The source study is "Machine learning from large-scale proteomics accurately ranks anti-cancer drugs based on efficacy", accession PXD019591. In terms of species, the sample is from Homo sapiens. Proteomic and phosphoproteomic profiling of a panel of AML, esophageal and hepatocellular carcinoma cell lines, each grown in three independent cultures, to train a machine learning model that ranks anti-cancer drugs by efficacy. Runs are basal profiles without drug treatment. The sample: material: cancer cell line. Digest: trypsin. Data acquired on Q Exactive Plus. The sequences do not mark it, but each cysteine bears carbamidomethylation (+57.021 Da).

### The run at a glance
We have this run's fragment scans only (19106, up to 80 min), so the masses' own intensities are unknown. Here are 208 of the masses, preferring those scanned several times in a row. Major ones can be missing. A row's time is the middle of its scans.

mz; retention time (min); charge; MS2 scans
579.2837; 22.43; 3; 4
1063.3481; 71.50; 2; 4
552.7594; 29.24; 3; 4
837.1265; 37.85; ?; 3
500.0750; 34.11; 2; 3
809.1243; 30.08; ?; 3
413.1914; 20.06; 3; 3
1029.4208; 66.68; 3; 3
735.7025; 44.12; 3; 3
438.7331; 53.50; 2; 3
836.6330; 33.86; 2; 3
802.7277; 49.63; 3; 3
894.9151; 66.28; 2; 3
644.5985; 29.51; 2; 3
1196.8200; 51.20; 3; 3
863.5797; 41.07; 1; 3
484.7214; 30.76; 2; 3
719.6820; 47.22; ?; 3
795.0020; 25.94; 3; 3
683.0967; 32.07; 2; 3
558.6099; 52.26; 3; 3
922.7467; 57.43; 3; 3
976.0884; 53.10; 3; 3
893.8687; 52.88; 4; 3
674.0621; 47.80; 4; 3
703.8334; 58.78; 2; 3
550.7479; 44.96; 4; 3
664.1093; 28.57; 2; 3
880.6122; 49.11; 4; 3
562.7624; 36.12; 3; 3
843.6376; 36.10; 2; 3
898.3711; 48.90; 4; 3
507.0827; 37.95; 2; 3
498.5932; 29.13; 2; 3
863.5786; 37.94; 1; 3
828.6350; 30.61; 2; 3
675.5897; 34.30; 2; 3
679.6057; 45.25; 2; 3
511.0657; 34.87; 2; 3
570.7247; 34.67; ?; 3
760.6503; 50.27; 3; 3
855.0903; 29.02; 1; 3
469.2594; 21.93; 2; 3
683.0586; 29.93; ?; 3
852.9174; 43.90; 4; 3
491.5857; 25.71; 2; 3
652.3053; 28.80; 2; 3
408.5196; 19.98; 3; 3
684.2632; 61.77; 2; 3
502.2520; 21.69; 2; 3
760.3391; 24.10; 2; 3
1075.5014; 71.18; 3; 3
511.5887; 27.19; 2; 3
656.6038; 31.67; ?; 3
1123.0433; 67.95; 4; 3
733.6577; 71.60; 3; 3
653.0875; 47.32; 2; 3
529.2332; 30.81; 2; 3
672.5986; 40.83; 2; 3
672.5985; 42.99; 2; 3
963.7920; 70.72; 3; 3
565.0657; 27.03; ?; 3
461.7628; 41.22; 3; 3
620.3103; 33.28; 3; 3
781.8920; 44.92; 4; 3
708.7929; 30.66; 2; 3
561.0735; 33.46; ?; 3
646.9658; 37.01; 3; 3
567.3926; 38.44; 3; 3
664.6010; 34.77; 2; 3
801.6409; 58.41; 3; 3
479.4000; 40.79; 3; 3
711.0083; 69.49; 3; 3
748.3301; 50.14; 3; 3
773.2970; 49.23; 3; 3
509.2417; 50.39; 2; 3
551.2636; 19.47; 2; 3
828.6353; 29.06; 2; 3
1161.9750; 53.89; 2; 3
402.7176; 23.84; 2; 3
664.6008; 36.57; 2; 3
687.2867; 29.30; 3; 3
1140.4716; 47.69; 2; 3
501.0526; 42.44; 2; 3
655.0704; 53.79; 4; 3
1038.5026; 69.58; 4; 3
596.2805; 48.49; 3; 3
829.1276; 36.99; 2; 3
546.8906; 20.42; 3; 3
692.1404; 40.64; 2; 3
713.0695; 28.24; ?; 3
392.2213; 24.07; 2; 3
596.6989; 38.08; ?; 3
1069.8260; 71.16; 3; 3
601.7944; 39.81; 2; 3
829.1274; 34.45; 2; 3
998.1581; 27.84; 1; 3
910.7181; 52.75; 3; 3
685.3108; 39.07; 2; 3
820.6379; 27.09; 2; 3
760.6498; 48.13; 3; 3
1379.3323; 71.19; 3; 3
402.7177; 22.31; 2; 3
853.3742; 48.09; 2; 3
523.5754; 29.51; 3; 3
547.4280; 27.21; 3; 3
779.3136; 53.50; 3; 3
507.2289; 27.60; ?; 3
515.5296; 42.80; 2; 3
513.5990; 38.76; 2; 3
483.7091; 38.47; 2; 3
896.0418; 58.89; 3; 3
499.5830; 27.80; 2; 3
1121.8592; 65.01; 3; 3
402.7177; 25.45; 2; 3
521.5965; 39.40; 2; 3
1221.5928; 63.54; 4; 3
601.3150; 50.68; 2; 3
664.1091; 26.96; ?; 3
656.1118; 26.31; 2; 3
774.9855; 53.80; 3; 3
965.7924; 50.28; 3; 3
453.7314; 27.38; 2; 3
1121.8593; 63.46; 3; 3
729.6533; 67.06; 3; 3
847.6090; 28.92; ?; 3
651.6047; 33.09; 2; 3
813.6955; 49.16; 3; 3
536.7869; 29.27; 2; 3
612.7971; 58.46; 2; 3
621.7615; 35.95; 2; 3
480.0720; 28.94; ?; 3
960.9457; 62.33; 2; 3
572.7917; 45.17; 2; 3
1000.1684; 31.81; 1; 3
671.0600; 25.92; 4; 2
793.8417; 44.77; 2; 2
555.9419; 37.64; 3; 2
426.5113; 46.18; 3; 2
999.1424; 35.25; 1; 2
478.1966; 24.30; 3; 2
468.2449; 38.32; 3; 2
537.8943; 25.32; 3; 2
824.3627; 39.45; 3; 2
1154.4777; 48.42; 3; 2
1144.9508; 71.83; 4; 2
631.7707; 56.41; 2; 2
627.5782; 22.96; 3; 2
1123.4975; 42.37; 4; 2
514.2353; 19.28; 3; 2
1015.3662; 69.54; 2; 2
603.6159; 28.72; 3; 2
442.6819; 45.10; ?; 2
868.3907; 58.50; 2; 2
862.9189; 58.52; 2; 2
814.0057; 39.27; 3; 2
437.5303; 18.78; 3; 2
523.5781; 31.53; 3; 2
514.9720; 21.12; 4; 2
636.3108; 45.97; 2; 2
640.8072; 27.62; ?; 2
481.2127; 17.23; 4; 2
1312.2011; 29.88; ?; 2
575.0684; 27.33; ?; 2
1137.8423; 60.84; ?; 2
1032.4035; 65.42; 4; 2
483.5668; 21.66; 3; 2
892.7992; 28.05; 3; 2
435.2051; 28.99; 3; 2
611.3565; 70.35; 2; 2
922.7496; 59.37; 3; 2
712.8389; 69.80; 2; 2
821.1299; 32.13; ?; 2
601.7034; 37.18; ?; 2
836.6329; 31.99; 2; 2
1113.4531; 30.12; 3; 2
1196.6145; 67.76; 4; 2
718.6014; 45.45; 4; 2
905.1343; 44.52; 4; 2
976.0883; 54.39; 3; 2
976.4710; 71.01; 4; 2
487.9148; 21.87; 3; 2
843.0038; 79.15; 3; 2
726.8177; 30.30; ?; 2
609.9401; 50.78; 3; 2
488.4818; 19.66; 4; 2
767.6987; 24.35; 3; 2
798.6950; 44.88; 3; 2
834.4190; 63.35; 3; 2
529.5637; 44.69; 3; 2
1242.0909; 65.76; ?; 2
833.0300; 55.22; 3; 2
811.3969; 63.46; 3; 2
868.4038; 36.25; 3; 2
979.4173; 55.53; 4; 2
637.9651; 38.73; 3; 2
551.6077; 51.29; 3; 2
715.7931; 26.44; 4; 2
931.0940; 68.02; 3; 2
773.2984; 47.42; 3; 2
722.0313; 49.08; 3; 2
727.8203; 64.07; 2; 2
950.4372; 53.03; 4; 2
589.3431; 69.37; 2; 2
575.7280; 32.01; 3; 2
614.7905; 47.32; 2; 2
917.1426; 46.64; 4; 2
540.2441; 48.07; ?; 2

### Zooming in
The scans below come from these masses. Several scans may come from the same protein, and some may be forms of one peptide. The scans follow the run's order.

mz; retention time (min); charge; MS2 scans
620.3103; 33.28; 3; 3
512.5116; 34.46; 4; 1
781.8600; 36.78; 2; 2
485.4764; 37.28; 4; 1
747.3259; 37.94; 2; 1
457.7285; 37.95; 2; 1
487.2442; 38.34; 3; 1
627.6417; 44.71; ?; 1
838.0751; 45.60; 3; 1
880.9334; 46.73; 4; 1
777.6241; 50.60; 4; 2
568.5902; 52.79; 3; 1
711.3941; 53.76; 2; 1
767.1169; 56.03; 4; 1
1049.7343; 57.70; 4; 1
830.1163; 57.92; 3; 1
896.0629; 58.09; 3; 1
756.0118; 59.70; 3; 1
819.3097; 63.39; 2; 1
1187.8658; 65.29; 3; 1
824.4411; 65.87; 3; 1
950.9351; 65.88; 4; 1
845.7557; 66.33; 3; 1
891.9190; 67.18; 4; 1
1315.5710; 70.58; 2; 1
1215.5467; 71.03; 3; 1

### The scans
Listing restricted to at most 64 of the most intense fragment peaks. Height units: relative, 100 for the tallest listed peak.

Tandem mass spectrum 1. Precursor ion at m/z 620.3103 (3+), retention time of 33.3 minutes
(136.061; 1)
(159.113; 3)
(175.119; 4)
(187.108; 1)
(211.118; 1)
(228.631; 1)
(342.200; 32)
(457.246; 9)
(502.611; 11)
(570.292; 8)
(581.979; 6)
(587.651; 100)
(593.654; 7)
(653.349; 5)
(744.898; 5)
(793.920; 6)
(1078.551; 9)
Ranking:
#1 SVS[+79.9663]PLRPETEARPPSR: 90%
Protein: Isoform 2 of Synaptopodin (SYNPO, Q8N3V7-2)
Ion assignments:
* 159.113 = a2
* 175.119 = y1
* 187.108 = b2
* 228.631 = y4^2+
* 342.200 = y6^2+
* 457.246 = y8^2+
* 502.611 = y13^3+
* 570.292 = y10^2+
* 587.651 = prec-98^3+
* 653.349 = b12-98^2+
* 744.898 = y13-17^2+
* 793.920 = b15-98^2+
* 1078.551 = b10-98

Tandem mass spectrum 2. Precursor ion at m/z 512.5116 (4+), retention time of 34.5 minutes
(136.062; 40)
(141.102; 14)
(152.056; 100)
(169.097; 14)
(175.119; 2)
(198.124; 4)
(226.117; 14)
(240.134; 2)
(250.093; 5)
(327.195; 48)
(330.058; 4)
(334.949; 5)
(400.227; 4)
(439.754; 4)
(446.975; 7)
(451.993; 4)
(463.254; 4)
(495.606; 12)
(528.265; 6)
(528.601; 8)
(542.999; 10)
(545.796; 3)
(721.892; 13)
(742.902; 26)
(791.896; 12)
Ranking:
#1 APAPQPPSLPDRS[+79.9663]PRPQR: 90%
Protein: Isoform 2 of Synaptopodin (SYNPO, Q8N3V7-2) (or a close relative)
Ion assignments:
* 141.102 = a2
* 169.097 = b2
* 175.119 = y1
* 240.134 = b3
* 327.195 = y5^2+
* 400.227 = y3
* 439.754 = y7-98^2+
* 528.265 = y13^3+
* 528.601 = y13^3+ M+1
* 545.796 = y9-98^2+
* 742.902 = y13-98^2+
* 791.896 = y13^2+

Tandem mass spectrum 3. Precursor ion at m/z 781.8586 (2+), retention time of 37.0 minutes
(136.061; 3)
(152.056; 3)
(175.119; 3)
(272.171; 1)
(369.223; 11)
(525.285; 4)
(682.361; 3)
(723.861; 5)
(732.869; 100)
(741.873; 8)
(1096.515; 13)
Ranking:
#1 SAGAENPRPFS[+79.9663]PPR: 90%
Protein: Isoform 2 of Synaptopodin (SYNPO, Q8N3V7-2)
Ion assignments:
* 175.119 = y1
* 272.171 = y2
* 369.223 = y3
* 525.285 = y9-98^2+
* 682.361 = y6-98
* 732.869 = prec-98^2+
* 1096.515 = b11-98

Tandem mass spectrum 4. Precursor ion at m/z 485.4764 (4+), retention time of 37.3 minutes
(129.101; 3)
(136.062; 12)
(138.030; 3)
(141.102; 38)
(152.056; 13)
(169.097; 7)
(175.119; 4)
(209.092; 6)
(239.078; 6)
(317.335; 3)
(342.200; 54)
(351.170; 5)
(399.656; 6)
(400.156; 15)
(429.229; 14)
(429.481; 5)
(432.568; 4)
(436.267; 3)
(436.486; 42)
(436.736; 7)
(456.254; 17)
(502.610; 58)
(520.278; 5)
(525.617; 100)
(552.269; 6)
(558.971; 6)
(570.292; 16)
Against scan 1, this peptide measures about 79.97 Da heavier. The peaks in common include that scan's y1, y6^2+, y10^2+ and y13^3+.
Ranking:
#1 S[+79.9663]VS[+79.9663]PLRPETEARPPSR: 90%
Protein: Isoform 2 of Synaptopodin (SYNPO, Q8N3V7-2)
Ion assignments:
* 169.097 = b2-98
* 175.119 = y1
* 239.078 = a2
* 342.200 = y6^2+
* 432.568 = y11^3+
* 456.254 = y4
* 502.610 = y13^3+
* 570.292 = y10^2+

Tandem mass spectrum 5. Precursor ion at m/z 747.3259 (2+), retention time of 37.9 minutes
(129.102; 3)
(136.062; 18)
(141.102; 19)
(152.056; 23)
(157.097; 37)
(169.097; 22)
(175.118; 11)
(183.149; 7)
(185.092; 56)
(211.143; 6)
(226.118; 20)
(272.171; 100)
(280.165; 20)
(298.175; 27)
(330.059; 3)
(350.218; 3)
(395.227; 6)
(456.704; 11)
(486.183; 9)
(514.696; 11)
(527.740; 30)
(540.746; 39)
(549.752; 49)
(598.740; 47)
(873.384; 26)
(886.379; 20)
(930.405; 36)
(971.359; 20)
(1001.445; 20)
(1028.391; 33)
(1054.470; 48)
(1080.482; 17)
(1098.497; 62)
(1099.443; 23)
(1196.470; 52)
Ranking:
#1 SPLPAGPSSCTS[+79.9663]PR: 80%
#2 SPLPAGPSS[+79.9663]CTSPR: 10%
#3 SPLPAGPS[+79.9663]SCTSPR: 5%
These differ only in where the modification sits.
Protein: Isoform 2 of Synaptopodin (SYNPO, Q8N3V7-2)
Ion assignments, taking the likeliest candidate:
* 141.102 = int. PA-28
* 157.097 = a2
* 169.097 = int. PA
* 175.118 = y1
* 183.149 = int. PL-28
* 185.092 = b2
* 211.143 = int. PL
* 226.118 = int. PAG
* 272.171 = y2
* 280.165 = b3-18
* 298.175 = b3
* 395.227 = b4
* 486.183 = y8^2+
* 514.696 = y9^2+
* 549.752 = y11-98^2+
* 598.740 = y11^2+
* 873.384 = y8-98
* 930.405 = y9-98
* 971.359 = y8
* 1001.445 = y10-98
* 1028.391 = y9
* 1098.497 = y11-98
* 1196.470 = y11

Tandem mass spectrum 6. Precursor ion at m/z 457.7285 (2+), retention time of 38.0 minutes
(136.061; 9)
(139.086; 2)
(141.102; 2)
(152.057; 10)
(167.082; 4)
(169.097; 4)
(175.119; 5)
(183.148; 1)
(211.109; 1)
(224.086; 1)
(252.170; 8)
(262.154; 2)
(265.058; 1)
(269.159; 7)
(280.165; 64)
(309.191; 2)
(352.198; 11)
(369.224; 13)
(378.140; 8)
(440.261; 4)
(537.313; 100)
Ranking:
#1 S[+79.9663]PLPAPPR: 99%
Protein: Isoform 2 of Synaptopodin (SYNPO, Q8N3V7-2) (or a close relative)
Ion assignments:
* 141.102 = int. PA-28
* 167.082 = b2-98
* 169.097 = int. PA
* 175.119 = y1
* 265.058 = b2
* 269.159 = y5^2+
* 280.165 = b3-98
* 352.198 = y3-17
* 369.224 = y3
* 378.140 = b3
* 440.261 = y4
* 537.313 = y5

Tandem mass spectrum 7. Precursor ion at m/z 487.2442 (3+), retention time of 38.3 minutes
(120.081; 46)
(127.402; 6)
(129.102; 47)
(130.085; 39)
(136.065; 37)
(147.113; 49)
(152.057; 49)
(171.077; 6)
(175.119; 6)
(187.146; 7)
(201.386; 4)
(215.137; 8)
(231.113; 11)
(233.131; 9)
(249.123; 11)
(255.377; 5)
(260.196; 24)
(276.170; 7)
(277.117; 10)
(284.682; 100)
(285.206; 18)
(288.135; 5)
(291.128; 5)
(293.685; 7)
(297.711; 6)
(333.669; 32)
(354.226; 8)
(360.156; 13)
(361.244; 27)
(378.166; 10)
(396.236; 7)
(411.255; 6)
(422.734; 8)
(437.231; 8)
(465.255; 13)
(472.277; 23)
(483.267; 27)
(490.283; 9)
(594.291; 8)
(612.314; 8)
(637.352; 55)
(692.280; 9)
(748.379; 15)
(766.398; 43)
Ranking:
#1 RKS[+79.9663]ELEFETLK: 99%
Protein: WD repeat-containing protein 44 (WDR44, Q5JSH3)
Ion assignments:
* 120.081 = imm F
* 129.102 = y1-18
* 130.085 = y1-17
* 147.113 = y1
* 187.146 = int. TL-28
* 215.137 = int. TL
* 249.123 = int. EF-28
* 260.196 = y2
* 277.117 = int. EF
* 285.206 = b2
* 291.128 = b4^2+
* 354.226 = b3-98
* 360.156 = int. FET-18
* 361.244 = y3
* 378.166 = int. FET
* 472.277 = y4-18
* 483.267 = b4-98
* 490.283 = y4
* 637.352 = y5
* 748.379 = y6-18
* 766.398 = y6

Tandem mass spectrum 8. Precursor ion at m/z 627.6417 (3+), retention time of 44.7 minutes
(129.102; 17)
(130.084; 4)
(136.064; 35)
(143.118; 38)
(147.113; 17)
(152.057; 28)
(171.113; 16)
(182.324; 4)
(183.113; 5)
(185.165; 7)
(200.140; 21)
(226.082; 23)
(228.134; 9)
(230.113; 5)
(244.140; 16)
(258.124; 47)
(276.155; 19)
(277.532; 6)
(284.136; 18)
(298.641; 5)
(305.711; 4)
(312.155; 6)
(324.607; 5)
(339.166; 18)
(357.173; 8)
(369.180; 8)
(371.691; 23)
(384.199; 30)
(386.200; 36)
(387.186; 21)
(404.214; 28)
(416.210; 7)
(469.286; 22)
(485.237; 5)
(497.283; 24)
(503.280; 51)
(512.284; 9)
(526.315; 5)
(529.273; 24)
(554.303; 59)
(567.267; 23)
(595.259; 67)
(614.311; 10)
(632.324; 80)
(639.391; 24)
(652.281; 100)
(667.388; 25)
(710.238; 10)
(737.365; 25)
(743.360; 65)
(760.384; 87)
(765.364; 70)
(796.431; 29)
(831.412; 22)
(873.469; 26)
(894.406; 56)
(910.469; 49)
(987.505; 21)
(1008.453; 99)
Ranking:
#1 RSS[+79.9663]AIGIENIQEVQEK: 85%
#2 RS[+79.9663]SAIGIENIQEVQEK: 10%
These differ only in where the modification sits.
Protein: Rap1 GTPase-activating protein 1 (RAP1GAP, P47736)
Ion assignments, taking the likeliest candidate:
* 129.102 = y1-18
* 130.084 = y1-17
* 143.118 = int. IG-28
* 147.113 = y1
* 171.113 = int. IG
* 200.140 = int. NI-28
* 228.134 = int. NI
* 244.140 = b2
* 276.155 = y2
* 371.691 = y6-18^2+
* 384.199 = b4-98
* 386.200 = y3-18
* 387.186 = y3-17
* 404.214 = y3
* 485.237 = int. ENIQ
* 497.283 = b5-98
* 503.280 = y4
* 512.284 = b10-98^2+
* 554.303 = b6-98
* 567.267 = a5
* 595.259 = b5
* 614.311 = y5-18
* 632.324 = y5
* 652.281 = b6
* 667.388 = b7-98
* 737.365 = a7
* 743.360 = y6-17
* 760.384 = y6
* 765.364 = b7
* 796.431 = b8-98
* 873.469 = y7
* 894.406 = b8
* 910.469 = b9-98
* 987.505 = y8
* 1008.453 = b9

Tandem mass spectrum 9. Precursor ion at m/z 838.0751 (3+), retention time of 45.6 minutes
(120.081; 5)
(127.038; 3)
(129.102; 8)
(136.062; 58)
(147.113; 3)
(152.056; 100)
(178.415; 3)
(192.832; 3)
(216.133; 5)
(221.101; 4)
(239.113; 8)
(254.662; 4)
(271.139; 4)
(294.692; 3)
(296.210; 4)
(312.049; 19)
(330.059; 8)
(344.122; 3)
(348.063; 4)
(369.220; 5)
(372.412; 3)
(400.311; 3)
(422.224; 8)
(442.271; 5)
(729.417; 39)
Ranking:
#1 HTTFEQPVFSVSKQS[+79.9663]PPISTSK: 45%
#2 HTTFEQPVFSVS[+79.9663]KQSPPISTSK: 5%
#3 HTTFEQPVFS[+79.9663]VSKQSPPISTSK: 5%
These differ only in where the modification sits.
Protein: Dual specificity protein kinase TTK (TTK, P33981), if the peptide is right
Ion assignments, taking the likeliest candidate:
* 120.081 = imm F
* 129.102 = y1-18
* 147.113 = y1
* 216.133 = y2-18
* 221.101 = b2-18
* 239.113 = b2
* 422.224 = y4
* 729.417 = y7

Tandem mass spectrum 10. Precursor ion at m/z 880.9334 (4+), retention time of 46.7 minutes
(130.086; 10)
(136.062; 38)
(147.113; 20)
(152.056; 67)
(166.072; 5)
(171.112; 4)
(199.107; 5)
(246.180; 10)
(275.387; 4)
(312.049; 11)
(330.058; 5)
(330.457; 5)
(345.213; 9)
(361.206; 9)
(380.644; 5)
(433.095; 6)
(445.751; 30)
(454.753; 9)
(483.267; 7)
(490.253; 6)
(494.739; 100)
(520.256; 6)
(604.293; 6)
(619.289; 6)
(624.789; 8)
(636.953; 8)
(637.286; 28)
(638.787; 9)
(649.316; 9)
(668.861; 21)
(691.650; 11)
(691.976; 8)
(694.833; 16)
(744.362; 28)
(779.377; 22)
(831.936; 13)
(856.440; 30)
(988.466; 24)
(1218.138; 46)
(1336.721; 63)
Ranking:
#1 VASRS[+79.9663]PART[+79.9663]PPASLYHGYLPENGVLRPEPTK: 45%
#2 VAS[+79.9663]RSPART[+79.9663]PPASLYHGYLPENGVLRPEPTK: 10%
These differ only in where the modification sits.
Protein: Isoform 2 of Synaptopodin (SYNPO, Q8N3V7-2) (or a close relative), if the peptide is right
Ion assignments, taking the likeliest candidate:
* 130.086 = y1-17
* 147.113 = y1
* 171.112 = b2
* 199.107 = int. PT
* 345.213 = y3
* 483.267 = b5-98
* 494.739 = b9-98^2+
* 636.953 = b17^3+
* 668.861 = y12^2+
* 856.440 = prec-98^4+
* 988.466 = b9-98
* 1218.138 = y22^2+
* 1336.721 = y12

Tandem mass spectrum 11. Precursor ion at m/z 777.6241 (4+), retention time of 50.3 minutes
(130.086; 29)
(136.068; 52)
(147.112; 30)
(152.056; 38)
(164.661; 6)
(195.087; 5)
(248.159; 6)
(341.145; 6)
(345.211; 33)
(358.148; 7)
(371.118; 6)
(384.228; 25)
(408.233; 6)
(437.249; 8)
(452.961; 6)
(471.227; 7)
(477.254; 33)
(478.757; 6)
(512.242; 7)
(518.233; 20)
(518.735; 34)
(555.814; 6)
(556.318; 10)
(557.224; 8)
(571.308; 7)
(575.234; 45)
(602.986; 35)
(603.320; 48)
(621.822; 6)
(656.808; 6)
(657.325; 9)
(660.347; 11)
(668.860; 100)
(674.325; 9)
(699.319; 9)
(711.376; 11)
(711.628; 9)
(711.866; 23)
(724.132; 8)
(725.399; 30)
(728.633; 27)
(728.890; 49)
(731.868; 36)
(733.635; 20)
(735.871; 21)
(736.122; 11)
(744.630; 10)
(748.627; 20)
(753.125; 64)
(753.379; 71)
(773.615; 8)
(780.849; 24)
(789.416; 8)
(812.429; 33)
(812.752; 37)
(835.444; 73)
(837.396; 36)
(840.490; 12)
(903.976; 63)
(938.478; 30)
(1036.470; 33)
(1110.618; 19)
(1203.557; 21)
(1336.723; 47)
Ranking:
#1 S[+79.9663]PART[+79.9663]PPASLYHGYLPENGVLRPEPTK: 85%
Protein: Isoform 2 of Synaptopodin (SYNPO, Q8N3V7-2) (or a close relative)
Ion assignments:
* 130.086 = y1-17
* 147.112 = y1
* 195.087 = int. HG
* 248.159 = y2
* 341.145 = int. PEN
* 345.211 = y3
* 358.148 = int. YHG
* 555.814 = y10^2+
* 571.308 = y5
* 575.234 = b5-98
* 602.986 = y16^3+
* 603.320 = y16^3+ M+1
* 660.347 = y12-17^2+
* 668.860 = y12^2+
* 699.319 = b13-98^2+
* 725.399 = y13^2+
* 735.871 = y26^4+
* 736.122 = y26^4+ M+1
* 753.125 = prec-98^4+
* 753.379 = prec-98^4+ M+1
* 780.849 = b14-98^2+
* 812.429 = y22^3+
* 835.444 = y15^2+
* 837.396 = b15-98^2+
* 840.490 = y7
* 903.976 = y16^2+
* 1110.618 = y10
* 1203.557 = b11-98
* 1336.723 = y12

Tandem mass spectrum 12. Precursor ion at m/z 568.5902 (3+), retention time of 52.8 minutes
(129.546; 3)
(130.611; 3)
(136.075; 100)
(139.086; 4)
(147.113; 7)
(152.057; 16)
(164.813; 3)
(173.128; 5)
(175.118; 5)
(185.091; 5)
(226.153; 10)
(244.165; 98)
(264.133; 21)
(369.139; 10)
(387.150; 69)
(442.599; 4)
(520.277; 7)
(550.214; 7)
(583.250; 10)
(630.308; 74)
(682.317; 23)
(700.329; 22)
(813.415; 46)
Ranking:
#1 S[+79.9663]PPSYSVLYPSSDPK: 45%
#2 SPPSYS[+79.9663]VLYPSSDPK: 20%
#3 SPPS[+79.9663]YSVLYPSSDPK: 15%
#4 SPPSYSVLY[+79.9663]PSSDPK: 5%
These differ only in where the modification sits.
Protein: Isoform 2 of Synaptopodin (SYNPO, Q8N3V7-2) (or a close relative)
Ion assignments, taking the likeliest candidate:
* 136.075 = imm Y
* 147.113 = y1
* 185.091 = int. PS
* 226.153 = y2-18
* 244.165 = y2
* 264.133 = b3-98
* 387.150 = int. PSSD
* 630.308 = y6
* 700.329 = b7-98
* 813.415 = b8-98

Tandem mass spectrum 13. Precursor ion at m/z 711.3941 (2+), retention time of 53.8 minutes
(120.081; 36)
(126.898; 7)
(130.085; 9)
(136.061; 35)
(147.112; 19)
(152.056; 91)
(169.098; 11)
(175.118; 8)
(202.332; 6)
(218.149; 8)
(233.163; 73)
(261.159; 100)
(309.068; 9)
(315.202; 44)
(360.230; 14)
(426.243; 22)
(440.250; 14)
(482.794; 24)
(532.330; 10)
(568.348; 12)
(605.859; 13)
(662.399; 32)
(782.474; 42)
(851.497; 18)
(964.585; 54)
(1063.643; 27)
Ranking:
#1 LFVLS[+79.9663]PIKEPAK: 99%
Protein: Isoform 2 of Synaptopodin (SYNPO, Q8N3V7-2) (or a close relative)
Ion assignments:
* 120.081 = imm F
* 130.085 = y1-17
* 147.112 = y1
* 169.098 = int. PA
* 218.149 = y2
* 233.163 = a2
* 261.159 = b2
* 315.202 = y3
* 360.230 = b3
* 482.794 = y9-98^2+
* 532.330 = y10-98^2+
* 605.859 = y11-98^2+
* 662.399 = prec-98^2+
* 782.474 = y7
* 851.497 = y8-98
* 964.585 = y9-98
* 1063.643 = y10-98

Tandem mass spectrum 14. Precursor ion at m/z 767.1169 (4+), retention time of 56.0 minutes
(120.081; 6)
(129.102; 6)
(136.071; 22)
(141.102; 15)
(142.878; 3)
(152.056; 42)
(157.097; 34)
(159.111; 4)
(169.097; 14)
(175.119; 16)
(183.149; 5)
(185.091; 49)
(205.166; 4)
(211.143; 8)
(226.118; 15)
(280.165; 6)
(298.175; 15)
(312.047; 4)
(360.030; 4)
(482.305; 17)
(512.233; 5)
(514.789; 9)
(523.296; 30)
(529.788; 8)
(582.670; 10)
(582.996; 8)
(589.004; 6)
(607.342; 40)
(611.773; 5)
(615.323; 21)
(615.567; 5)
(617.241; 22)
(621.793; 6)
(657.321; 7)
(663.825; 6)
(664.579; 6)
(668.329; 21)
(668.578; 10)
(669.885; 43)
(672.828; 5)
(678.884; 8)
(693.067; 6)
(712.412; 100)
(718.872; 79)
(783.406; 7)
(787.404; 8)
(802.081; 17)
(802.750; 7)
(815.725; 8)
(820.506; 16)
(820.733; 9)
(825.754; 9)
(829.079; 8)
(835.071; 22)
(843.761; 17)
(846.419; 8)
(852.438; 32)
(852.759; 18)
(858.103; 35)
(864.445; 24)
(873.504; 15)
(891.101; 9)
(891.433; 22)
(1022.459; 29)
Ranking:
#1 SPLPAGPSSCTS[+79.9663]PRS[+79.9663]PLPAPPRPFLYR: 60%
#2 SPLPAGPS[+79.9663]SCTSPRS[+79.9663]PLPAPPRPFLYR: 10%
#3 SPLPAGPSS[+79.9663]CTSPRS[+79.9663]PLPAPPRPFLYR: 10%
#4 SPLPAGPSSCT[+79.9663]SPRS[+79.9663]PLPAPPRPFLYR: 5%
These differ only in where the modification sits.
Protein: Isoform 2 of Synaptopodin (SYNPO, Q8N3V7-2)
Ion assignments, taking the likeliest candidate:
* 120.081 = imm F
* 157.097 = a2
* 175.119 = y1
* 185.091 = b2
* 226.118 = int. PAG
* 280.165 = b3-18
* 298.175 = b3
* 514.789 = y8-17^2+
* 607.342 = y10^2+
* 615.323 = y15^3+
* 712.412 = y12^2+
* 787.404 = y13-17^2+
* 873.504 = y15-98^2+

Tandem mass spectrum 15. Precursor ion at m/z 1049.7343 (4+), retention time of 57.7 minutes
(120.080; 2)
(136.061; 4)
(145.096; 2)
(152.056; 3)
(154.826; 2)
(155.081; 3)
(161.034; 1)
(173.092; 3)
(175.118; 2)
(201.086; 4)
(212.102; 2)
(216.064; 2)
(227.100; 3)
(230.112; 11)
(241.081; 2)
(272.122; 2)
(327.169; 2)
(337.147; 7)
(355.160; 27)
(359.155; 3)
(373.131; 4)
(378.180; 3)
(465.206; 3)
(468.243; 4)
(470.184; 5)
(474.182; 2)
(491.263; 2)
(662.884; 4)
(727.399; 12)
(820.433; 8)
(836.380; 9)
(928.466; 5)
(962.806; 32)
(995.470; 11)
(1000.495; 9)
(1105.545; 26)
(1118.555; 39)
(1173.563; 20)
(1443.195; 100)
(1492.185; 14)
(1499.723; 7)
Ranking:
#1 EAATQEDPEQLPELEAHGVS[+79.9663]ESEGEERPVAEEEILLR: 80%
#2 EAAT[+79.9663]QEDPEQLPELEAHGVSESEGEERPVAEEEILLR: 10%
These differ only in where the modification sits.
Protein: U3 small nucleolar RNA-associated protein 14 homolog A (UTP14A, Q9BVJ6)
Ion assignments, taking the likeliest candidate:
* 173.092 = a2
* 175.118 = y1
* 201.086 = b2
* 272.122 = b3
* 355.160 = b4-18
* 359.155 = int. TQE
* 373.131 = int. QED
* 468.243 = int. PEQL
* 470.184 = int. QEDP
* 474.182 = int. TQED
* 662.884 = y11^2+
* 727.399 = y12^2+
* 820.433 = y14^2+
* 928.466 = y16^2+
* 995.470 = y26^3+
* 1105.545 = y20-98^2+

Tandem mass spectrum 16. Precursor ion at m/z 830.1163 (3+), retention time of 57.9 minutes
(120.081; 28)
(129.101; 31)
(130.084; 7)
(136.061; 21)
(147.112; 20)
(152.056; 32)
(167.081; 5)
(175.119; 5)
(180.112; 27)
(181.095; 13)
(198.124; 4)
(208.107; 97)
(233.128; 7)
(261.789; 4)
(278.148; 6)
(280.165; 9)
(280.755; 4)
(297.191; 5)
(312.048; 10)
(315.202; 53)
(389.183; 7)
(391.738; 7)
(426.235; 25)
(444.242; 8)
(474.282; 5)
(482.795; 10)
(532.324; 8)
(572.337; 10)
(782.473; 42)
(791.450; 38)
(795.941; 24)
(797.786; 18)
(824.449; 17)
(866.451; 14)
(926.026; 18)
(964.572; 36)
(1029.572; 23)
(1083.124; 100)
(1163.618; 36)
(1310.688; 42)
Against scan 13, this peptide measures about 1066.55 Da heavier. Shared peaks include scan 13's y1, y3 and y7.
Ranking:
#1 QPPYQLRPSLFVLS[+79.9663]PIKEPAK: 90%
Protein: Isoform 2 of Synaptopodin (SYNPO, Q8N3V7-2) (or a close relative)
Ion assignments:
* 120.081 = imm F
* 129.101 = y1-18
* 130.084 = y1-17
* 147.112 = y1
* 198.124 = a2
* 208.107 = b2-18
* 297.191 = y3-18
* 315.202 = y3
* 389.183 = int. PYQ
* 391.738 = y7^2+
* 426.235 = y4-18
* 444.242 = y4
* 482.795 = y9-98^2+
* 532.324 = y10-98^2+
* 572.337 = y5
* 782.473 = y7
* 866.451 = b7-17
* 964.572 = y9-98
* 1083.124 = y19-98^2+
* 1163.618 = b10-17
* 1310.688 = b11-17

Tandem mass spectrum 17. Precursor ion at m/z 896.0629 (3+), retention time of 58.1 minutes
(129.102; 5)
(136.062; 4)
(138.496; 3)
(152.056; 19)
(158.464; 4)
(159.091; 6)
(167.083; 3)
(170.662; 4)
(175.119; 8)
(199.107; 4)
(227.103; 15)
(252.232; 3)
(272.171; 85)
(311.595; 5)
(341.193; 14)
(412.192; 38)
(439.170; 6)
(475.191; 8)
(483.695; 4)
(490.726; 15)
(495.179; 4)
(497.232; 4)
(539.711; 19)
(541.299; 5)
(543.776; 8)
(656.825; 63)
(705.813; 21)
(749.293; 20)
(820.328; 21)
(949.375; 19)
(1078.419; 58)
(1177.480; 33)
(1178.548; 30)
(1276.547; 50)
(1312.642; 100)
Ranking:
#1 DRAS[+79.9663]PAAAEEVVPEWASCLKS[+79.9663]PR: 99%
Protein: Isoform 2 of Synaptopodin (SYNPO, Q8N3V7-2) (or a close relative)
Ion assignments:
* 159.091 = imm W
* 175.119 = y1
* 199.107 = int. PE-28
* 227.103 = int. PE
* 272.171 = y2
* 341.193 = y3-98
* 412.192 = b4-98
* 439.170 = y3
* 475.191 = b9^2+
* 490.726 = b10-98^2+
* 539.711 = b10^2+
* 543.776 = y9-98^2+
* 656.825 = y11-98^2+
* 705.813 = y11^2+
* 749.293 = b7
* 820.328 = b8
* 949.375 = b9
* 1078.419 = b10
* 1177.480 = b11
* 1276.547 = b12
* 1312.642 = y11-98

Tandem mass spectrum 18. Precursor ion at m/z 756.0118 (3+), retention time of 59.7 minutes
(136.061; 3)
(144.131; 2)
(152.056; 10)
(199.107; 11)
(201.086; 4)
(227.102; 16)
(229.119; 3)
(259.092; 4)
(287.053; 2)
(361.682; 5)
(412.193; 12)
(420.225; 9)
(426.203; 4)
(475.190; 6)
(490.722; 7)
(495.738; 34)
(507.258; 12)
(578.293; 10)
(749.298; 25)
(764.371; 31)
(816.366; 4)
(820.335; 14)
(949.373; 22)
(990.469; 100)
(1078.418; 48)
Relative to scan 17, the neutral mass is about 420.15 Da lighter. Shared peaks include scan 17's b7, b8, b9, b9^2+ and b10. Shifted by that mass, divided by the ion's charge: scan 17's y11^2+ to 495.738 (y8^2+ here).
Ranking:
#1 DRAS[+79.9663]PAAAEEVVPEWASCLK: 99%
Protein: Isoform 2 of Synaptopodin (SYNPO, Q8N3V7-2) (or a close relative)
Ion assignments:
* 199.107 = int. PE-28
* 201.086 = int. AE
* 227.102 = int. PE
* 229.119 = int. EV
* 259.092 = int. EE
* 361.682 = b8-98^2+
* 412.193 = b4-98
* 420.225 = y3
* 426.203 = b9-98^2+
* 475.190 = b9^2+
* 490.722 = b10-98^2+
* 495.738 = y8^2+
* 507.258 = y4
* 578.293 = y5
* 749.298 = b7
* 764.371 = y6
* 820.335 = b8
* 949.373 = b9
* 990.469 = y8
* 1078.418 = b10

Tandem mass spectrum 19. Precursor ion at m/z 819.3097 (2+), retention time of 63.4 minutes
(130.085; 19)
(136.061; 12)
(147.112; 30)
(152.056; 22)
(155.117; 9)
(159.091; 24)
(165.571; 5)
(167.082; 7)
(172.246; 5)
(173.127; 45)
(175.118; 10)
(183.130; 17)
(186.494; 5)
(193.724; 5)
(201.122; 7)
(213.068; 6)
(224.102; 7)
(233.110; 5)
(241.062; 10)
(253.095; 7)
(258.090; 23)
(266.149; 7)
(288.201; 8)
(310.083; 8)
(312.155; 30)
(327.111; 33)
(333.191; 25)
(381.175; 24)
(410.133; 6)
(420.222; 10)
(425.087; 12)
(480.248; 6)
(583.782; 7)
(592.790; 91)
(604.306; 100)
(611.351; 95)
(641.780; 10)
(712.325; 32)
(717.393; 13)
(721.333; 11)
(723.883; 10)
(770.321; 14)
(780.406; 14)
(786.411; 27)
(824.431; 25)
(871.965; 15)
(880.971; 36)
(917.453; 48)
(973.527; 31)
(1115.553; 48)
Ranking:
#1 CPS[+79.9663]PTMS[+79.9663]LPSSWK: 98%
Protein: Isoform 2 of Synaptopodin (SYNPO, Q8N3V7-2) (or a close relative)
Ion assignments:
* 130.085 = y1-17
* 147.112 = y1
* 159.091 = imm W
* 258.090 = b2
* 327.111 = b3-98
* 333.191 = y2
* 420.222 = y3
* 425.087 = b3
* 604.306 = y5
* 641.780 = y11-98^2+
* 717.393 = y6
* 770.321 = prec-98^2+
* 786.411 = y7-98
* 917.453 = y8-98
* 1115.553 = y10-98

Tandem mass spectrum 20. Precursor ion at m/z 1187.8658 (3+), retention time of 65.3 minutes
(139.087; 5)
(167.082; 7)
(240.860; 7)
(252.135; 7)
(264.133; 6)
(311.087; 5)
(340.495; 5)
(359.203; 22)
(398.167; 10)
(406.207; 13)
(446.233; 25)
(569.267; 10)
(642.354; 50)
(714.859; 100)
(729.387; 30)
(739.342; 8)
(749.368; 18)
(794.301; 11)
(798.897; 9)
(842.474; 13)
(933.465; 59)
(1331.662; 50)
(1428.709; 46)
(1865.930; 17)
Ranking:
#1 SS[+79.9663]PGLYTSPGQDSLQPTAVS[+79.9663]PPYGGDISPVSPSR: 35%
#2 SSPGLYTS[+79.9663]PGQDSLQPTAVS[+79.9663]PPYGGDISPVSPSR: 30%
#3 S[+79.9663]SPGLYTSPGQDSLQPTAVS[+79.9663]PPYGGDISPVSPSR: 10%
#4 SSPGLYT[+79.9663]SPGQDSLQPTAVS[+79.9663]PPYGGDISPVSPSR: 5%
These differ only in where the modification sits.
Protein: Isoform 2 of Synaptopodin (SYNPO, Q8N3V7-2) (or a close relative)
Ion assignments, taking the likeliest candidate:
* 359.203 = y3
* 398.167 = int. PGQD
* 446.233 = y4
* 642.354 = y6
* 714.859 = y14^2+
* 729.387 = y7
* 749.368 = y15-98^2+
* 798.897 = y16-98^2+
* 842.474 = y8
* 933.465 = y19-98^2+
* 1331.662 = y13
* 1428.709 = y14
* 1865.930 = y19-98

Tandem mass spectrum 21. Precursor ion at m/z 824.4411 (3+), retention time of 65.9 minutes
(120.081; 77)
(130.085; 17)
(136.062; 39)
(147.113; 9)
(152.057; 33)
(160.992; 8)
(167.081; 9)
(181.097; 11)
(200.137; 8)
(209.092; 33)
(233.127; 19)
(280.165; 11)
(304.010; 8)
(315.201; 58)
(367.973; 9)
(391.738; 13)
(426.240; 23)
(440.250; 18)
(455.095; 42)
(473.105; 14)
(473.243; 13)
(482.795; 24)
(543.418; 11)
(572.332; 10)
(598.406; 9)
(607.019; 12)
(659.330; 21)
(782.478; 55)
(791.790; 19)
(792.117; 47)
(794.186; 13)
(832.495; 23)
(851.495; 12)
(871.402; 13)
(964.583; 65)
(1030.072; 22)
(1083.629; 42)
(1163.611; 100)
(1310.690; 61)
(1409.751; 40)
Relative to scan 16, the neutral mass is about 17.03 Da lighter. The peaks in common include scan 16's y1, y3, y5, y7 and y7^2+.
Ranking:
#1 [-17.0265]-QPPYQLRPSLFVLS[+79.9663]PIKEPAK: 99%
Protein: Isoform 2 of Synaptopodin (SYNPO, Q8N3V7-2) (or a close relative)
Ion assignments:
* 120.081 = imm F
* 130.085 = y1-17
* 147.113 = y1
* 181.097 = a2
* 200.137 = y2-18
* 209.092 = b2
* 315.201 = y3
* 391.738 = y7^2+
* 426.240 = y4-18
* 473.243 = b8-18^2+
* 482.795 = y9-98^2+
* 572.332 = y5
* 782.478 = y7
* 791.790 = prec-98^3+
* 792.117 = prec-98^3+ M+1
* 832.495 = y15-98^2+
* 851.495 = y8-98
* 964.583 = y9-98
* 1030.072 = b18-98^2+
* 1163.611 = b10
* 1310.690 = b11
* 1409.751 = b12

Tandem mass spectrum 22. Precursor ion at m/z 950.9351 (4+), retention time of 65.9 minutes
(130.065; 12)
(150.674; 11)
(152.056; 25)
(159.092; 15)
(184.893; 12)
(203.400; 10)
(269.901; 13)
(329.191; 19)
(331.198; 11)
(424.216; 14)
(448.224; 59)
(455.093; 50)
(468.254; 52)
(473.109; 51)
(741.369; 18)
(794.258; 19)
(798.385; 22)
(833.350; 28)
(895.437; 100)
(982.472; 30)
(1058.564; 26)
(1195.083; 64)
Ranking:
#1 RES[+79.9663]LPTS[+79.9663]PPWTPGASRPPSSLDGWVSPGPWEPGR: 45%
#2 RES[+79.9663]LPT[+79.9663]SPPWTPGASRPPSSLDGWVSPGPWEPGR: 5%
These differ only in where the modification sits.
Protein: Isoform 2 of Synaptopodin (SYNPO, Q8N3V7-2), if the peptide is right
Ion assignments, taking the likeliest candidate:
* 159.092 = imm W
* 329.191 = y3
* 448.224 = y8^2+
* 468.254 = b4-98
* 741.369 = y6
* 798.385 = y7
* 833.350 = b7-98
* 895.437 = y8
* 982.472 = y9
* 1195.083 = y23^2+

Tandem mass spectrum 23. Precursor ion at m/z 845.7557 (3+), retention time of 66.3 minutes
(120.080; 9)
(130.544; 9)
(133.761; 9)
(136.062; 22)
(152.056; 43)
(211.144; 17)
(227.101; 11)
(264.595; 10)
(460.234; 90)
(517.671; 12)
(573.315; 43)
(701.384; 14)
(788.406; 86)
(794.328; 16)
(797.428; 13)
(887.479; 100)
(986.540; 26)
Ranking:
#1 VSEPLLSATSAS[+79.9663]PTQVVSQLPMGR: 55%
#2 VS[+79.9663]EPLLSATSASPTQVVSQLPMGR: 10%
#3 VSEPLLSATS[+79.9663]ASPTQVVSQLPMGR: 10%
#4 VSEPLLSATSASPT[+79.9663]QVVSQLPMGR: 5%
These differ only in where the modification sits.
Protein: Myocardin-related transcription factor A (MRTFA, Q969V6), if the peptide is right
Ion assignments, taking the likeliest candidate:
* 211.144 = int. PL
* 227.101 = int. EP
* 460.234 = y4
* 573.315 = y5
* 701.384 = y6
* 788.406 = y7
* 797.428 = b8
* 887.479 = y8
* 986.540 = y9

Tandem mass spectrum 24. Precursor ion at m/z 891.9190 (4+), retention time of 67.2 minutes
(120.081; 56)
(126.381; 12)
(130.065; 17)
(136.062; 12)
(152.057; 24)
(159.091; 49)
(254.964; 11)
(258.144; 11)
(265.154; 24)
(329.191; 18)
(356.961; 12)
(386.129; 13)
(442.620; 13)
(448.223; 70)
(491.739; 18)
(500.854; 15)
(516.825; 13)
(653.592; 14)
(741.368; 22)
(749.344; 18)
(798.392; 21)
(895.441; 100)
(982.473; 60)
Ranking:
#1 ESLPTS[+79.9663]PPWTPGASRPPSSLDGWVSPGPWEPGR: 20%
#2 ESLPTSPPWT[+79.9663]PGASRPPSSLDGWVSPGPWEPGR: 15%
#3 ES[+79.9663]LPTSPPWTPGASRPPSSLDGWVSPGPWEPGR: 5%
These differ only in where the modification sits.
Protein: Isoform 2 of Synaptopodin (SYNPO, Q8N3V7-2), if the peptide is right
Ion assignments, taking the likeliest candidate:
* 159.091 = imm W
* 329.191 = y3
* 448.223 = y8^2+
* 491.739 = y9^2+
* 741.368 = y6
* 798.392 = y7
* 895.441 = y8
* 982.473 = y9

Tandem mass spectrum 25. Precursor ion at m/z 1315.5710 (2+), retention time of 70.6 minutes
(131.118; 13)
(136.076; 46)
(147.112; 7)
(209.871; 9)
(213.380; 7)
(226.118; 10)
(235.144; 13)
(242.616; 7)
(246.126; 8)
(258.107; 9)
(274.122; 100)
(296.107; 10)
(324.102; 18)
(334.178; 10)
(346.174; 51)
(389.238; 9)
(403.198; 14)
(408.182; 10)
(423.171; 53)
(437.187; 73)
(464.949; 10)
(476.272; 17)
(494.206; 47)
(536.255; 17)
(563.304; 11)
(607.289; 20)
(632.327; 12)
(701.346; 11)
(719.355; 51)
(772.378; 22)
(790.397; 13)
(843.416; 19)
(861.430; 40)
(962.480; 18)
Ranking:
#1 LCYVALDFEQEMATAASS[+79.9663]SSLEK: 75%
#2 LCYVALDFEQEMATAASSS[+79.9663]SLEK: 10%
#3 LCYVALDFEQEMATAAS[+79.9663]SSSLEK: 10%
These differ only in where the modification sits.
Protein: Actin, cytoplasmic 2 (ACTG1, P63261) (or a close relative)
Ion assignments, taking the likeliest candidate:
* 136.076 = imm Y
* 147.112 = y1
* 246.126 = a2
* 258.107 = int. EQ
* 274.122 = b2
* 296.107 = int. CY-28
* 324.102 = int. CY
* 334.178 = int. YVA
* 389.238 = y3
* 423.171 = int. CYV
* 437.187 = b3
* 476.272 = y4
* 494.206 = int. CYVA
* 536.255 = b4
* 563.304 = y5
* 607.289 = b5
* 632.327 = y6-98
* 719.355 = y7-98
* 790.397 = y8-98
* 861.430 = y9-98
* 962.480 = y10-98

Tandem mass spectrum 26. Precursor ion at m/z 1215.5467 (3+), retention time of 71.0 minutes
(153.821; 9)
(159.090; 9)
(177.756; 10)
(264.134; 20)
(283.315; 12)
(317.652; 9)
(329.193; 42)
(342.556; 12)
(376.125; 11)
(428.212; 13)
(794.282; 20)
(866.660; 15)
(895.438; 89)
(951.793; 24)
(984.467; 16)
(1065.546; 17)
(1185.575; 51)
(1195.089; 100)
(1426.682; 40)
Ranking:
#1 ESLPTS[+79.9663]PPWT[+79.9663]PGASRPPSSLDGWVSPGPWEPGR: 30%
#2 ES[+79.9663]LPTSPPWT[+79.9663]PGASRPPSSLDGWVSPGPWEPGR: 10%
These differ only in where the modification sits.
Protein: Isoform 2 of Synaptopodin (SYNPO, Q8N3V7-2), if the peptide is right
Ion assignments, taking the likeliest candidate:
* 159.090 = imm W
* 329.193 = y3
* 895.438 = y8
* 1195.089 = y23^2+
* 1426.682 = y27-98^2+

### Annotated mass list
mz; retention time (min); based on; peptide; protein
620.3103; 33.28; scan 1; SVS[+79.9663]PLRPETEARPPSR; SYNPO
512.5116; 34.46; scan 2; APAPQPPSLPDRS[+79.9663]PRPQR; SYNPO (or a close relative)
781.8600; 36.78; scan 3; SAGAENPRPFS[+79.9663]PPR; SYNPO
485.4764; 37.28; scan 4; S[+79.9663]VS[+79.9663]PLRPETEARPPSR; SYNPO
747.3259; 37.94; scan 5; SPLPAGPSSCTS[+79.9663]PR (site uncertain); SYNPO
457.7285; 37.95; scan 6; S[+79.9663]PLPAPPR; SYNPO (or a close relative)
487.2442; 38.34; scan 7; RKS[+79.9663]ELEFETLK; WDR44
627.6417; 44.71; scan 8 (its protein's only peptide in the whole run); RSS[+79.9663]AIGIENIQEVQEK (site uncertain); RAP1GAP (rests on one peptide)
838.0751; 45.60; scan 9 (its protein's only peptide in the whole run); HTTFEQPVFSVSKQS[+79.9663]PPISTSK (only a guess); TTK, if the peptide is right (rests on one peptide)
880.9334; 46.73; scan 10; VASRS[+79.9663]PART[+79.9663]PPASLYHGYLPENGVLRPEPTK (only a guess); SYNPO (or a close relative), if the peptide is right
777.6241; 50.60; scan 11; S[+79.9663]PART[+79.9663]PPASLYHGYLPENGVLRPEPTK; SYNPO (or a close relative)
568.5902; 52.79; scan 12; S[+79.9663]PPSYSVLYPSSDPK (site uncertain); SYNPO (or a close relative)
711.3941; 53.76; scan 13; LFVLS[+79.9663]PIKEPAK; SYNPO (or a close relative)
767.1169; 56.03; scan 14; SPLPAGPSSCTS[+79.9663]PRS[+79.9663]PLPAPPRPFLYR (site uncertain); SYNPO
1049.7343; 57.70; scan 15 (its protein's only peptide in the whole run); EAATQEDPEQLPELEAHGVS[+79.9663]ESEGEERPVAEEEILLR (site uncertain); UTP14A (rests on one peptide)
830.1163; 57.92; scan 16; QPPYQLRPSLFVLS[+79.9663]PIKEPAK; SYNPO (or a close relative)
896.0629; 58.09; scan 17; DRAS[+79.9663]PAAAEEVVPEWASCLKS[+79.9663]PR; SYNPO (or a close relative)
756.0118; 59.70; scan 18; DRAS[+79.9663]PAAAEEVVPEWASCLK; SYNPO (or a close relative)
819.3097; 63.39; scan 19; CPS[+79.9663]PTMS[+79.9663]LPSSWK; SYNPO (or a close relative)
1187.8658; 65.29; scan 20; SS[+79.9663]PGLYTSPGQDSLQPTAVS[+79.9663]PPYGGDISPVSPSR (site uncertain); SYNPO (or a close relative)
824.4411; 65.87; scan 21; [-17.0265]-QPPYQLRPSLFVLS[+79.9663]PIKEPAK; SYNPO (or a close relative)
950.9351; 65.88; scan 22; RES[+79.9663]LPTS[+79.9663]PPWTPGASRPPSSLDGWVSPGPWEPGR (only a guess); SYNPO, if the peptide is right
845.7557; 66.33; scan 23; VSEPLLSATSAS[+79.9663]PTQVVSQLPMGR (uncertain); MRTFA, if the peptide is right
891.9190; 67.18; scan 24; ESLPTS[+79.9663]PPWTPGASRPPSSLDGWVSPGPWEPGR (only a guess); SYNPO, if the peptide is right
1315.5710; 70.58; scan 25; LCYVALDFEQEMATAASS[+79.9663]SSLEK (site uncertain); ACTG1 (or a close relative)
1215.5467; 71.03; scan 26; ESLPTS[+79.9663]PPWT[+79.9663]PGASRPPSSLDGWVSPGPWEPGR (only a guess); SYNPO, if the peptide is right

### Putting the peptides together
- Scans 1, 2, 3, 4, 5, 6, 11, 12, 13, 14, 16, 17, 18, 19, 20 and 21: 14 peptides of Isoform 2 of Synaptopodin (SYNPO, Q8N3V7-2). These scans cover residues 269-286, 336-350, 438-460, 508-520, 535-582, 619-652, 736-751, 774-787 and 826-852 of its 903 residues. 10 of the peptides could also come from a close relative. Scans 10, 22, 24 and 26 may belong here too.